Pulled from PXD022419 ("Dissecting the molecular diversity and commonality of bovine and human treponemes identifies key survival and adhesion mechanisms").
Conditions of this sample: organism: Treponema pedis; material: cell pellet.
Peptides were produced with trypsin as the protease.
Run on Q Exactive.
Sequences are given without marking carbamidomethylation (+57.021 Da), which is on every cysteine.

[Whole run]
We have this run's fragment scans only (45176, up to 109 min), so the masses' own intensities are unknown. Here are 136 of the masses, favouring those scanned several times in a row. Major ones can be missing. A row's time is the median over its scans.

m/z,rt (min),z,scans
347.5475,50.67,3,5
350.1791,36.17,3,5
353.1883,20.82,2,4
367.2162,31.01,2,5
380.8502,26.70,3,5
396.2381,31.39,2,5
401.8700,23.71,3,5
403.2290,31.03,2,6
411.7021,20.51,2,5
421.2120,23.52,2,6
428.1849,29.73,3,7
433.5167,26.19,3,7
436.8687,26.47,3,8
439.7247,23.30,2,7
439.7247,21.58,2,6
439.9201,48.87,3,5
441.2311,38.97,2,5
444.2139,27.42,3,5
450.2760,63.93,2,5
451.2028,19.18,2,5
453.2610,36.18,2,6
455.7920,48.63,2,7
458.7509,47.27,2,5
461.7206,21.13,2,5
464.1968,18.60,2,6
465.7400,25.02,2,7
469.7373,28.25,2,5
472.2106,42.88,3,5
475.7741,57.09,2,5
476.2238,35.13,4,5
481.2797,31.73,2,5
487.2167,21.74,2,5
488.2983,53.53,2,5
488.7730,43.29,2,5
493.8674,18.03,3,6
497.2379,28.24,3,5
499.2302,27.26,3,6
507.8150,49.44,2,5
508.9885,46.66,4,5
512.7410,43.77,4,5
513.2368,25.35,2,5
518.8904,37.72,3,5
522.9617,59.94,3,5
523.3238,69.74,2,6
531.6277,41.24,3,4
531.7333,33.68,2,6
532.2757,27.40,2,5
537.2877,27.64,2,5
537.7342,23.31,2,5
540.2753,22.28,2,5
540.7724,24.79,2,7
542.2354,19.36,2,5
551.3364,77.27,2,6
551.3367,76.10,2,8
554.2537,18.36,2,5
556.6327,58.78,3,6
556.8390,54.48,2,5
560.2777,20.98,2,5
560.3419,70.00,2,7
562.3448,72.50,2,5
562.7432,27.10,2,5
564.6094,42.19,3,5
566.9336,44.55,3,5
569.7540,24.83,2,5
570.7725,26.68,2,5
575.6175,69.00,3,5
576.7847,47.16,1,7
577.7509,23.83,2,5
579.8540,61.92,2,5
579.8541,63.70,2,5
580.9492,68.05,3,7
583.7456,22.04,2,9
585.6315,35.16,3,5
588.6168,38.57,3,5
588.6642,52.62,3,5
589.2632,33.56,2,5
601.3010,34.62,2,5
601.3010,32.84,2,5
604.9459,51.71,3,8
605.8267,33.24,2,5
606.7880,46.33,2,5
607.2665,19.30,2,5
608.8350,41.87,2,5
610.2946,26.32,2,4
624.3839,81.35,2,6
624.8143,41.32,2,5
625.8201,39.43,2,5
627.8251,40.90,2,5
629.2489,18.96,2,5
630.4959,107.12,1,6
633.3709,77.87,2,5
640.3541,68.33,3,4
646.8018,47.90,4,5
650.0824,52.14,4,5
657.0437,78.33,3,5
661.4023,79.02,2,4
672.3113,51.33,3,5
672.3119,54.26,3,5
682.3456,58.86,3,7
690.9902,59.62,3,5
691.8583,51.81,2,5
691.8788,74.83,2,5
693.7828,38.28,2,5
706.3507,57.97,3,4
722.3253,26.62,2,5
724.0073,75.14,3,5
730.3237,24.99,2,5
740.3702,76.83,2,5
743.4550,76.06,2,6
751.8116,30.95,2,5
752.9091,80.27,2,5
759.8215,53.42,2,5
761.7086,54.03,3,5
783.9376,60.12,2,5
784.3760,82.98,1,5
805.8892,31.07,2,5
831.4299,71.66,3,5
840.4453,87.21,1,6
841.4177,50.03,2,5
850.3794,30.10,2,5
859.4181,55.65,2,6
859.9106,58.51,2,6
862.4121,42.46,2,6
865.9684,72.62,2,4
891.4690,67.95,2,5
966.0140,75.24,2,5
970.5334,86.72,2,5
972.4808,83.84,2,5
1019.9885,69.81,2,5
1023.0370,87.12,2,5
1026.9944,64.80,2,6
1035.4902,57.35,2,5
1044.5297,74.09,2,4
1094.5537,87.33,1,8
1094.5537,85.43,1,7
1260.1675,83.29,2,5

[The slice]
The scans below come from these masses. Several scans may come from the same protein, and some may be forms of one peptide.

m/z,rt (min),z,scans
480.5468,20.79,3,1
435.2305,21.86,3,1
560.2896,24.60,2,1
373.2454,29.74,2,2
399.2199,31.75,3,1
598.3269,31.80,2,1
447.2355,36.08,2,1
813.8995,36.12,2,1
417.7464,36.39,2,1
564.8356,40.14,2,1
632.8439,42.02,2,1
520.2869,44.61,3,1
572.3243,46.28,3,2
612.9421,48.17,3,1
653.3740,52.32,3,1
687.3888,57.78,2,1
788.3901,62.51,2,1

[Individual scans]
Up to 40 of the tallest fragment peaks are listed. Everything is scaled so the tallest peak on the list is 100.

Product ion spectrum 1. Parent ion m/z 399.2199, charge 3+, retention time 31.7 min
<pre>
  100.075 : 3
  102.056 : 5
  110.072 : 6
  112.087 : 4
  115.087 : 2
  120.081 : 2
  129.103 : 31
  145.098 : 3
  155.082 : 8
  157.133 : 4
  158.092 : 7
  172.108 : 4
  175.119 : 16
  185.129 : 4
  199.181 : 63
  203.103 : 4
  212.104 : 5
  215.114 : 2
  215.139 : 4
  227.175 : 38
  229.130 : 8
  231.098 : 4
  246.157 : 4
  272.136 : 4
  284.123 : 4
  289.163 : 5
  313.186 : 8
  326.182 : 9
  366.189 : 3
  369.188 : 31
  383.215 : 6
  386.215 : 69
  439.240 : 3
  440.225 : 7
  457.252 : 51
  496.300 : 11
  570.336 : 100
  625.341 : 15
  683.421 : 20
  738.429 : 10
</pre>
Likeliest peptide: GVATEIEIHAR
Certainty: firm, 99%
Source protein: ATP-dependent Clp protease proteolytic subunit (clpP, S5ZWH4, Treponema pedis)
Marked peaks:
102.056 imm E
110.072 imm H
112.087 imm R-NH3
129.103 a2+
158.092 y1-NH3+
175.119 y1+
229.130 y2-NH3+
246.157 y2+
366.189 y3-NH3+
383.215 y3+
496.300 y4+
625.341 y5+
738.429 y6+
Probable co-eluting peptide: ILIAPGGR, charge 2, m/z 398.76; its peaks: b2+ 227.175, y3+ 289.163, y4+ 386.215, y5+ 457.252, y6+ 570.336, y7+ 683.421

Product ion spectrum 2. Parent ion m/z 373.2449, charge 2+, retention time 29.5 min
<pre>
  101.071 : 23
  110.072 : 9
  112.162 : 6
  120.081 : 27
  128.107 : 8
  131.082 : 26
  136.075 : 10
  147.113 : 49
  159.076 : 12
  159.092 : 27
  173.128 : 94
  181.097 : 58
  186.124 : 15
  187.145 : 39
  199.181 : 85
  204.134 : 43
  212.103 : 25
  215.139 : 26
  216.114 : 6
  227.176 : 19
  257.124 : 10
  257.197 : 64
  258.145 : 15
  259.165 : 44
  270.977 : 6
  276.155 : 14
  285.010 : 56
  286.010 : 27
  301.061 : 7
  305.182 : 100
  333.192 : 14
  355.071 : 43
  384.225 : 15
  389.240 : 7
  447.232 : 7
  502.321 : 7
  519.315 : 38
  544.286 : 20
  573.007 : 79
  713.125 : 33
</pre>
Likeliest peptide: LITITGK
Certainty: tentative, 60%
Source protein: Glutamine--fructose-6-phosphate aminotransferase [isomerizing] (glmS, S5ZNS0, Treponema pedis), if the peptide is right
Marked peaks:
147.113 y1+
186.124 y2-H2O+
199.181 a2+
204.134 y2+
227.176 b2+
305.182 y3+
519.315 y5+

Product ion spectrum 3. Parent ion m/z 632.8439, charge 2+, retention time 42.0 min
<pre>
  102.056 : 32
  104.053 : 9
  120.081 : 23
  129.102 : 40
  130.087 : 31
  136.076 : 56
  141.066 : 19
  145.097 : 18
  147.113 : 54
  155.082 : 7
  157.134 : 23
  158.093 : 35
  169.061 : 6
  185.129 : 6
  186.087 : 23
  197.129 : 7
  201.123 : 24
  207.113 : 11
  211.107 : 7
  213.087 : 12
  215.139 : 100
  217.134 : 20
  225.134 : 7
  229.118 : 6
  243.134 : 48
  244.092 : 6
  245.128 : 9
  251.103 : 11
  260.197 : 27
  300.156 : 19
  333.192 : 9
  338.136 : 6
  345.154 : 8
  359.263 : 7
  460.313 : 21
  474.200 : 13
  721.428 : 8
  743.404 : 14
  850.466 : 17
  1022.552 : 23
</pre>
Likeliest peptide: LETAENFTVIK
Certainty: firm, 99%
Source protein: Glutamine--fructose-6-phosphate aminotransferase [isomerizing] (glmS, S5ZNS0, Treponema pedis)
Marked peaks:
102.056 imm E
120.081 imm F
129.102 y1-H2O+
130.087 y1-NH3+
147.113 y1+
201.123 internal TV
215.139 a2+
243.134 b2+
244.092 internal EN
260.197 y2+
359.263 y3+
460.313 y4+
721.428 y6+
850.466 y7+
1022.552 y9+

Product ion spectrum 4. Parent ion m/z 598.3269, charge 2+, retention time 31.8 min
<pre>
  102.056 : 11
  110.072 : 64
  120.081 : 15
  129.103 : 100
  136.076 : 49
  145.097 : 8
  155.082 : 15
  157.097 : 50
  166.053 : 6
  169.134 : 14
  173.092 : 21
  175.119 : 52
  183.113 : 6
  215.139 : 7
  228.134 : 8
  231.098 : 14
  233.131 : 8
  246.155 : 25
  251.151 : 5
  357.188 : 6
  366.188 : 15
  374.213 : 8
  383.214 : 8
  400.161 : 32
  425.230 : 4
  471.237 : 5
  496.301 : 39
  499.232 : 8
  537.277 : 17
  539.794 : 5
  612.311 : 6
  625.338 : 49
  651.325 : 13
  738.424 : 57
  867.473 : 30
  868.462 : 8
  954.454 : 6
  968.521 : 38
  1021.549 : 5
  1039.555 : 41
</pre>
Same neutral mass as scan 1, at another charge and at about the same time. The peaks in common include scan 1's y1+, y2+, y3+, y4+, y5+ and y6+.
Likeliest peptide: GVATEIEIHAR
Certainty: firm, 99%
Source protein: ATP-dependent Clp protease proteolytic subunit (clpP, S5ZWH4, Treponema pedis)
Marked peaks:
102.056 imm E
110.072 imm H
129.103 a2+
145.097 internal AT-CO
155.082 internal AT-H2O
157.097 b2+
173.092 internal AT
175.119 y1+
228.134 b3+
231.098 internal TE
246.155 y2+
251.151 internal IH
366.188 y3-NH3+
383.214 y3+
425.230 y7-H2O++
496.301 y4+
625.338 y5+
738.424 y6+
867.473 y7+
968.521 y8+
1021.549 b10+
1039.555 y9+

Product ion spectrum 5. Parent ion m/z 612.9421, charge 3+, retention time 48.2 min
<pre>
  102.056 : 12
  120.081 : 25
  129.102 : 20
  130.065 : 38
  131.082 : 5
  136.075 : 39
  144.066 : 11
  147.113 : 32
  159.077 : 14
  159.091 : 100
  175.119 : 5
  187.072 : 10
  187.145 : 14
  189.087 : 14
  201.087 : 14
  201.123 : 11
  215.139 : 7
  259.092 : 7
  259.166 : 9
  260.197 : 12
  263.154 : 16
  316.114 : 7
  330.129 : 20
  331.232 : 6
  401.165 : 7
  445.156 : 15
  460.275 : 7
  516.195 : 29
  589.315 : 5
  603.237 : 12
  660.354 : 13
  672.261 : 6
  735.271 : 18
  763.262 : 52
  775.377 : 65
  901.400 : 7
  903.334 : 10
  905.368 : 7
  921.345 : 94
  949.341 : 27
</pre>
Likeliest peptide: DTDRDCWLDAEEAIK
Certainty: firm, 99%
Source protein: ATP-dependent Clp protease proteolytic subunit (clpP, S5ZWH4, Treponema pedis)
Marked peaks:
102.056 imm E
129.102 y1-H2O+
147.113 y1+
159.077 internal DA-CO
159.091 imm W
187.072 internal DA
189.087 a2+
201.087 internal AE
259.092 internal EE
260.197 y2+
316.114 internal DAE
330.129 internal AEE
331.232 y3+
401.165 internal AEEA
445.156 internal DAEE
460.275 y4+
589.315 y5+
603.237 b5+
660.354 y6+
735.271 a6+
763.262 b6+
775.377 y7+
921.345 a7+
949.341 b7+

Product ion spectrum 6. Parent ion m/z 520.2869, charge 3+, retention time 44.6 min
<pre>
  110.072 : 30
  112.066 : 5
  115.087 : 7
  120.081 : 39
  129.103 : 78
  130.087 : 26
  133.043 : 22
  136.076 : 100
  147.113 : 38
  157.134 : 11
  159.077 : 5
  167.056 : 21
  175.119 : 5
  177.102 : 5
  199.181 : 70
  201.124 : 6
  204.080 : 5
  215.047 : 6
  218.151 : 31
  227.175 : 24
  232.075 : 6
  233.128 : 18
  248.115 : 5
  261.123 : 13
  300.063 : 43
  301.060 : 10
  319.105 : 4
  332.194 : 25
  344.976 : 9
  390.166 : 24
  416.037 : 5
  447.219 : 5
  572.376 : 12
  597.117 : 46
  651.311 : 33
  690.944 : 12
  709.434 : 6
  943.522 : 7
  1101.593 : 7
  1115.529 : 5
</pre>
Likeliest peptide: ILACGTSFHAGLIAK
Certainty: firm, 99%
Source protein: Glutamine--fructose-6-phosphate aminotransferase [isomerizing] (glmS, S5ZNS0, Treponema pedis)
Marked peaks:
110.072 imm H
120.081 imm F
129.103 y1-H2O+
130.087 y1-NH3+
133.043 imm C(cam)
147.113 y1+
199.181 a2+
201.124 y2-NH3+
218.151 y2+
227.175 b2+
319.105 internal CGT
572.376 y6+
709.434 y7+
1101.593 y11+
1115.529 b11+

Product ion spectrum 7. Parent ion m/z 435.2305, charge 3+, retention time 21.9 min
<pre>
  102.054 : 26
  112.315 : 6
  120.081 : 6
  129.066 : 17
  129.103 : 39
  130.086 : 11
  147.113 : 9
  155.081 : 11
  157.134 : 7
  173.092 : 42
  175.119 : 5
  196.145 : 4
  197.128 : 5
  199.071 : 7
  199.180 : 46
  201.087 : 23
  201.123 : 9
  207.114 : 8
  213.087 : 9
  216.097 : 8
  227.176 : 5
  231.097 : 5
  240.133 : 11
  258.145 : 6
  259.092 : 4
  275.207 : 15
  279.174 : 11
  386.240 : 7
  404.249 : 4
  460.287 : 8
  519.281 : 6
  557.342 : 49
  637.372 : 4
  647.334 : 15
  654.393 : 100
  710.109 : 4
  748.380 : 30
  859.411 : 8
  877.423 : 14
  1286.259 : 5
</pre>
Likeliest peptide: LIAEETGADEKK
Certainty: firm, 99%
Source protein: ATP-dependent Clp protease proteolytic subunit (clpP, S5ZWH4, Treponema pedis)
Marked peaks:
102.054 imm E
129.103 y1-H2O+
130.086 y1-NH3+
147.113 y1+
199.180 a2+
227.176 b2+
275.207 y2+
386.240 y3-H2O+
404.249 y3+
519.281 y4+
647.334 y6+
748.380 y7+
859.411 y8-H2O+
877.423 y8+

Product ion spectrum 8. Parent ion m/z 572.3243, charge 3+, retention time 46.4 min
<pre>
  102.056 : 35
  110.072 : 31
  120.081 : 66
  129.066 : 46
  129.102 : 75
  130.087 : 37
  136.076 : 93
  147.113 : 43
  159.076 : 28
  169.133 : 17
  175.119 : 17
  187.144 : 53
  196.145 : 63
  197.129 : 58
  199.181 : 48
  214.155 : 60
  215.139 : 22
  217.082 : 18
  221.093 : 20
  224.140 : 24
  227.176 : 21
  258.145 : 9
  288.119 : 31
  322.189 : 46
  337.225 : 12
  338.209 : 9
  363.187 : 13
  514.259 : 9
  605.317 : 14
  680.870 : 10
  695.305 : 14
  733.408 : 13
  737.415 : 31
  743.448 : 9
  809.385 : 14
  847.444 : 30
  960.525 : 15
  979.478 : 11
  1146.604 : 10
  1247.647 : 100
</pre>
Likeliest peptide: QILLTGEINKELSEK
Certainty: firm, 99%
Source protein: ATP-dependent Clp protease proteolytic subunit (clpP, S5ZWH4, Treponema pedis)
Marked peaks:
102.056 imm E
129.102 y1-H2O+
130.087 y1-NH3+
147.113 y1+
214.155 a2+
224.140 b2-H2O+
258.145 y2-H2O+
288.119 internal TGE
337.225 b3-H2O+
338.209 b3-NH3+
363.187 y3+
605.317 y5+
680.870 y12++
733.408 y6+
737.415 y13++
847.444 y7+
960.525 y8+
1146.604 y10+
1247.647 y11+

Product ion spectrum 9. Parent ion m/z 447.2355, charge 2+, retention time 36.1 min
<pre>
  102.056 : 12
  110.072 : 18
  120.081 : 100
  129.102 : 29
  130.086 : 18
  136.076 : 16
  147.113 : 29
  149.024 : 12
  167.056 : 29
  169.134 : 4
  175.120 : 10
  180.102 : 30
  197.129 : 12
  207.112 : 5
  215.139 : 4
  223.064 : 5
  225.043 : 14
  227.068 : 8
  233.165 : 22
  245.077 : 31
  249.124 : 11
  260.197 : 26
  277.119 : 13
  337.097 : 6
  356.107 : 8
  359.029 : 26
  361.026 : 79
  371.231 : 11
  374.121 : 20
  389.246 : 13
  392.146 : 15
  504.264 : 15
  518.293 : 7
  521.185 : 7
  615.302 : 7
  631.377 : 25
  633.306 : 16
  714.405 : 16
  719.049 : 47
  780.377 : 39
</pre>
Likeliest peptide: IFEDELK
Certainty: firm, 99%
Source protein: Glutamine--fructose-6-phosphate aminotransferase [isomerizing] (glmS, S5ZNS0, Treponema pedis)
Marked peaks:
102.056 imm E
120.081 imm F
129.102 y1-H2O+
130.086 y1-NH3+
147.113 y1+
233.165 a2+
260.197 y2+
356.107 internal EDE-H2O
371.231 y3-H2O+
374.121 internal EDE
389.246 y3+
392.146 internal FED
504.264 y4+
521.185 internal FEDE
615.302 y5-H2O+
633.306 y5+
780.377 y6+

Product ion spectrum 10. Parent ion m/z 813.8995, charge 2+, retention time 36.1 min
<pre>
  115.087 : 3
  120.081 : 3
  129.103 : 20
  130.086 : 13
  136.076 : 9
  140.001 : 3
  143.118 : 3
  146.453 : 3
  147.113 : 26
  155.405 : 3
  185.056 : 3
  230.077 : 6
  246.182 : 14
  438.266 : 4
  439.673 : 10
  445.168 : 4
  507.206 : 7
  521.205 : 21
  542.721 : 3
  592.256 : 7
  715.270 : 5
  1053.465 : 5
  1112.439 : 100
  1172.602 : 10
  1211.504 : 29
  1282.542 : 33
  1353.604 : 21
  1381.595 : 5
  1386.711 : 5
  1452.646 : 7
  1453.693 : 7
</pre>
Likeliest peptide: not identified

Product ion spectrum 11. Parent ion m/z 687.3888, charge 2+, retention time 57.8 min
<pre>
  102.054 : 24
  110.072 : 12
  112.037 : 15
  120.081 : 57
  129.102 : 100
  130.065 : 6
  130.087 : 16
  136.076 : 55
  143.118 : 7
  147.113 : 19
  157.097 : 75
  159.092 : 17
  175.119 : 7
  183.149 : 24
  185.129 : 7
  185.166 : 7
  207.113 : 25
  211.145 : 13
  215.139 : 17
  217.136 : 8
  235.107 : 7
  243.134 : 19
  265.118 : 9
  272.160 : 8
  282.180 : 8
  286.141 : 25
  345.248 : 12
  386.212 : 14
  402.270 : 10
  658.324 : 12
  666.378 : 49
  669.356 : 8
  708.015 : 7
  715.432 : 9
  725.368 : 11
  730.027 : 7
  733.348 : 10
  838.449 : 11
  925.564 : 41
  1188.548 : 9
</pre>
Likeliest peptide: GVEYPLALEAALK
Certainty: firm, 99%
Source protein: Glutamine--fructose-6-phosphate aminotransferase [isomerizing] (glmS, S5ZNS0, Treponema pedis)
Marked peaks:
102.054 imm E
129.102 a2+
130.087 y1-NH3+
136.076 imm Y
147.113 y1+
157.097 b2+
183.149 internal PL-CO
185.129 internal LA
211.145 internal PL
215.139 internal LE-CO
243.134 internal LE
282.180 internal PLA
286.141 b3+
402.270 y4+
715.432 y7+
925.564 y9+

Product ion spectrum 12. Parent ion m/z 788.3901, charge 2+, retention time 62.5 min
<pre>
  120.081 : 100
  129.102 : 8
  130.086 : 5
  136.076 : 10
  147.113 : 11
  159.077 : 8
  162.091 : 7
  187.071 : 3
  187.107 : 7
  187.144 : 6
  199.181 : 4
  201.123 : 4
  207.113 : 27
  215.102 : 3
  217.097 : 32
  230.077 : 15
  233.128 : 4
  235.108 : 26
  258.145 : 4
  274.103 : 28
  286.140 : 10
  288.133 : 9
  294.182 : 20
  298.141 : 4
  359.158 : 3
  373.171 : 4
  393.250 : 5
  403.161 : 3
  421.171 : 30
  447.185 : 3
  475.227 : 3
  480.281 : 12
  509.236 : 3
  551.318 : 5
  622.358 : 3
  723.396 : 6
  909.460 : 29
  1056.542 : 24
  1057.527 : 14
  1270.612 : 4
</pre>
Likeliest peptide: FSADVFGETAASVFK
Certainty: firm, 99%
Source protein: Glutamine--fructose-6-phosphate aminotransferase [isomerizing] (glmS, S5ZNS0, Treponema pedis)
Marked peaks:
120.081 imm F
129.102 y1-H2O+
130.086 y1-NH3+
147.113 y1+
159.077 internal SA
187.071 internal AD
187.107 internal SV
207.113 a2+
215.102 internal DV
217.097 b2-H2O+
235.108 b2+
258.145 internal ASV
274.103 internal SAD
286.140 internal ADV
288.133 b3-H2O+
294.182 y2+
359.158 internal GETA
373.171 internal SADV
393.250 y3+
403.161 b4-H2O+
421.171 b4+
480.281 y4+
551.318 y5+
622.358 y6+
723.396 y7+
909.460 y9+
1056.542 y10+

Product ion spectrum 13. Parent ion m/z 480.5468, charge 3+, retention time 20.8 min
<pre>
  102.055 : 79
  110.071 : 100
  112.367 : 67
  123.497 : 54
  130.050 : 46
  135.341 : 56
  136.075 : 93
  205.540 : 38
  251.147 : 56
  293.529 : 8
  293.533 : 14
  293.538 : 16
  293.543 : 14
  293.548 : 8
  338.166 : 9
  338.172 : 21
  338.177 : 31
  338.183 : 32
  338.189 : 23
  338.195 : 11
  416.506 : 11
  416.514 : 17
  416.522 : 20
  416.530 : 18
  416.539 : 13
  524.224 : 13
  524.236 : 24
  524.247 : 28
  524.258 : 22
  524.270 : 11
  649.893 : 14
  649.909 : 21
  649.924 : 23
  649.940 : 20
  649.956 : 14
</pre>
Likeliest peptide: IHCSTETSGEYR
Certainty: good, 90%
Source protein: Glutamine--fructose-6-phosphate aminotransferase [isomerizing] (glmS, S5ZNS0, Treponema pedis)
Marked peaks:
102.055 imm E
110.071 imm H
136.075 imm Y
251.147 b2+
338.183 y2+
524.247 y4+

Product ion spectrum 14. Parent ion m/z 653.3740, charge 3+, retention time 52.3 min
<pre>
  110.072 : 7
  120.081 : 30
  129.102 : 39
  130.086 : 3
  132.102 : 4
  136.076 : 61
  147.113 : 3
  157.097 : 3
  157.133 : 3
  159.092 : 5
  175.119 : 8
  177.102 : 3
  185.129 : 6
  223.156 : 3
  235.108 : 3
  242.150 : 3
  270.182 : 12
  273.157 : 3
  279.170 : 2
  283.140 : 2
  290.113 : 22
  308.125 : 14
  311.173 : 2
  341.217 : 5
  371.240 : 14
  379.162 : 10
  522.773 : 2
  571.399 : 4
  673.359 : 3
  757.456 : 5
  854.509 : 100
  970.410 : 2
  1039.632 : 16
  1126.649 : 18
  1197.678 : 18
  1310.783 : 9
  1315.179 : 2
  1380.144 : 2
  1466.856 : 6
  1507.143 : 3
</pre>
Likeliest peptide: GSYAIGVIASGKPGELIAVR
Certainty: firm, 99%
Source protein: Glutamine--fructose-6-phosphate aminotransferase [isomerizing] (glmS, S5ZNS0, Treponema pedis)
Marked peaks:
129.102 internal GV-CO
136.076 imm Y
157.097 internal GV
157.133 internal AI-CO
175.119 y1+
185.129 internal AI
235.108 internal YA
242.150 internal AIG
270.182 internal IGV
273.157 internal SGK
290.113 b3-H2O+
308.125 b3+
341.217 internal AIGV
379.162 b4+
571.399 y5+
757.456 y7+
854.509 y8+
1039.632 y10+
1126.649 y11+
1310.783 y13+
1466.856 y15+

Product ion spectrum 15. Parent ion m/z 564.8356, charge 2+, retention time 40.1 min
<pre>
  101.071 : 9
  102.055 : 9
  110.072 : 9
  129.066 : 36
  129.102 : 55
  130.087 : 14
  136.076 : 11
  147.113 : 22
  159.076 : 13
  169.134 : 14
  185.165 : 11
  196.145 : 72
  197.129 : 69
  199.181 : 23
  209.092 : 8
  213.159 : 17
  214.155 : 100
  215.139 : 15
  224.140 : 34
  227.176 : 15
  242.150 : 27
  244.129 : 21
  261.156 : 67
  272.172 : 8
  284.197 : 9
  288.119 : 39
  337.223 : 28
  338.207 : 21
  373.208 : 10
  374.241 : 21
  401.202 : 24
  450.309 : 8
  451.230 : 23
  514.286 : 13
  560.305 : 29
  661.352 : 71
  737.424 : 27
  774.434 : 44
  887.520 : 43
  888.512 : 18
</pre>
Against scan 8, this peptide measures about 586.29 Da lighter. Shared peaks include scan 8's y1+. Moved by the same mass: that scan's y7+ to 261.156 (y2+ here), y8+ to 374.241 (y3+ here), y10+ to 560.305 (y5+ here), y11+ to 661.352 (y6+ here).
Likeliest peptide: QILLTGEINK
Certainty: firm, 99%
Source protein: ATP-dependent Clp protease proteolytic subunit (clpP, S5ZWH4, Treponema pedis)
Marked peaks:
101.071 a1+
102.055 imm E
129.102 y1-H2O+
130.087 y1-NH3+
147.113 y1+
159.076 internal TG
197.129 internal LT-H2O
199.181 internal IL-CO
214.155 a2+
215.139 internal LT
224.140 b2-H2O+
227.176 internal IL
242.150 b2+
244.129 y2-NH3+
261.156 y2+
288.119 internal TGE
337.223 b3-H2O+
338.207 b3-NH3+
374.241 y3+
401.202 internal LTGE
450.309 b4-H2O+
560.305 y5+
661.352 y6+
737.424 b7-H2O+
774.434 y7+
887.520 y8+

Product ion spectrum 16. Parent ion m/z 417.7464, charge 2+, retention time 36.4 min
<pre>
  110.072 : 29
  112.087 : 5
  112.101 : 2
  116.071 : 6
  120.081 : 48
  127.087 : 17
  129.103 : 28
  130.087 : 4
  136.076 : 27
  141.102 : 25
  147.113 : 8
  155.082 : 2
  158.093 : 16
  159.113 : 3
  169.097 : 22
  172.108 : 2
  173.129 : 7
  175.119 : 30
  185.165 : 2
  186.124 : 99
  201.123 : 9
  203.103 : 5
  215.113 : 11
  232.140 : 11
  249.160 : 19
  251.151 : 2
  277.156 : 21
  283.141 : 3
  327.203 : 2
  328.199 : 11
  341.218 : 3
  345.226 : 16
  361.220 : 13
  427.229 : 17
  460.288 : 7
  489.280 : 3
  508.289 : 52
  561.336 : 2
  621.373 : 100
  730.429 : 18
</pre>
Likeliest peptide: NVLYLGR
Certainty: firm, 99%
Source protein: Glutamine--fructose-6-phosphate aminotransferase [isomerizing] (glmS, S5ZNS0, Treponema pedis)
Marked peaks:
112.087 imm R-NH3
136.076 imm Y
158.093 y1-NH3+
175.119 y1+
186.124 a2+
215.113 y2-NH3+
232.140 y2+
249.160 internal LY-CO
277.156 internal LY
327.203 b3+
328.199 y3-NH3+
345.226 y3+
508.289 y4+
621.373 y5+

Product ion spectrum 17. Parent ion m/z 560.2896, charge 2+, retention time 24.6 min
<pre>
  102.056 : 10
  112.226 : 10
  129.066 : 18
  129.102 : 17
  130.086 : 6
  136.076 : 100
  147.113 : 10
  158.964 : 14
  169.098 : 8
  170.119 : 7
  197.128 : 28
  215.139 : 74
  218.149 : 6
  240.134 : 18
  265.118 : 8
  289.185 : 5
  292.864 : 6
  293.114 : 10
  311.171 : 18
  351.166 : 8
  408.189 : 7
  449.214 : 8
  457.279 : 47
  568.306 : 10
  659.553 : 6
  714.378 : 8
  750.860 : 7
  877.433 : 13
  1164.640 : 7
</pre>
Likeliest peptide: EIYEQPAAAK
Certainty: firm, 99%
Source protein: Glutamine--fructose-6-phosphate aminotransferase [isomerizing] (glmS, S5ZNS0, Treponema pedis)
Marked peaks:
102.056 a1+
129.102 y1-H2O+
130.086 y1-NH3+
136.076 imm Y
147.113 y1+
169.098 internal PA
215.139 a2+
218.149 y2+
240.134 internal PAA
265.118 internal YE-CO
289.185 y3+
293.114 internal YE
311.171 internal PAAA
457.279 y5+
568.306 y6-NH3+
714.378 y7+
877.433 y8+

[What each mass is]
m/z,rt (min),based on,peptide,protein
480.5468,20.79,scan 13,IHCSTETSGEYR,glmS
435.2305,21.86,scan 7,LIAEETGADEKK,clpP
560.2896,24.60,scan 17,EIYEQPAAAK,glmS
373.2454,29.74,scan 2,LITITGK (uncertain),"glmS, if the peptide is right"
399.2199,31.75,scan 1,GVATEIEIHAR,clpP
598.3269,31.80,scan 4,GVATEIEIHAR,clpP
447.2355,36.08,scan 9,IFEDELK,glmS
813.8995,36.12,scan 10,unknown,-
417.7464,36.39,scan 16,NVLYLGR,glmS
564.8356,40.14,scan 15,QILLTGEINK,clpP
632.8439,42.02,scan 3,LETAENFTVIK,glmS
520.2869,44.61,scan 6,ILACGTSFHAGLIAK,glmS
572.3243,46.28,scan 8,QILLTGEINKELSEK,clpP
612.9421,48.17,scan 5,DTDRDCWLDAEEAIK,clpP
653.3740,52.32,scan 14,GSYAIGVIASGKPGELIAVR,glmS
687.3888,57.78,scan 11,GVEYPLALEAALK,glmS
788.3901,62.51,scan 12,FSADVFGETAASVFK,glmS

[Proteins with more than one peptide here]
- Scans 1, 4, 5, 7, 8 and 15: 5 peptides of ATP-dependent Clp protease proteolytic subunit (clpP, S5ZWH4, Treponema pedis). These scans cover residues 65-79, 167-177, 189-200 and 204-218 of its 233 residues.
- Scans 3, 6, 9, 11, 12, 13, 14, 16 and 17: 9 peptides of Glutamine--fructose-6-phosphate aminotransferase [isomerizing] (glmS, S5ZNS0, Treponema pedis). These scans cover residues 157-176, 259-268, 279-293, 300-314, 323-334, 436-442, 470-489 and 557-567 of its 612 residues. Scan 2 may belong here too.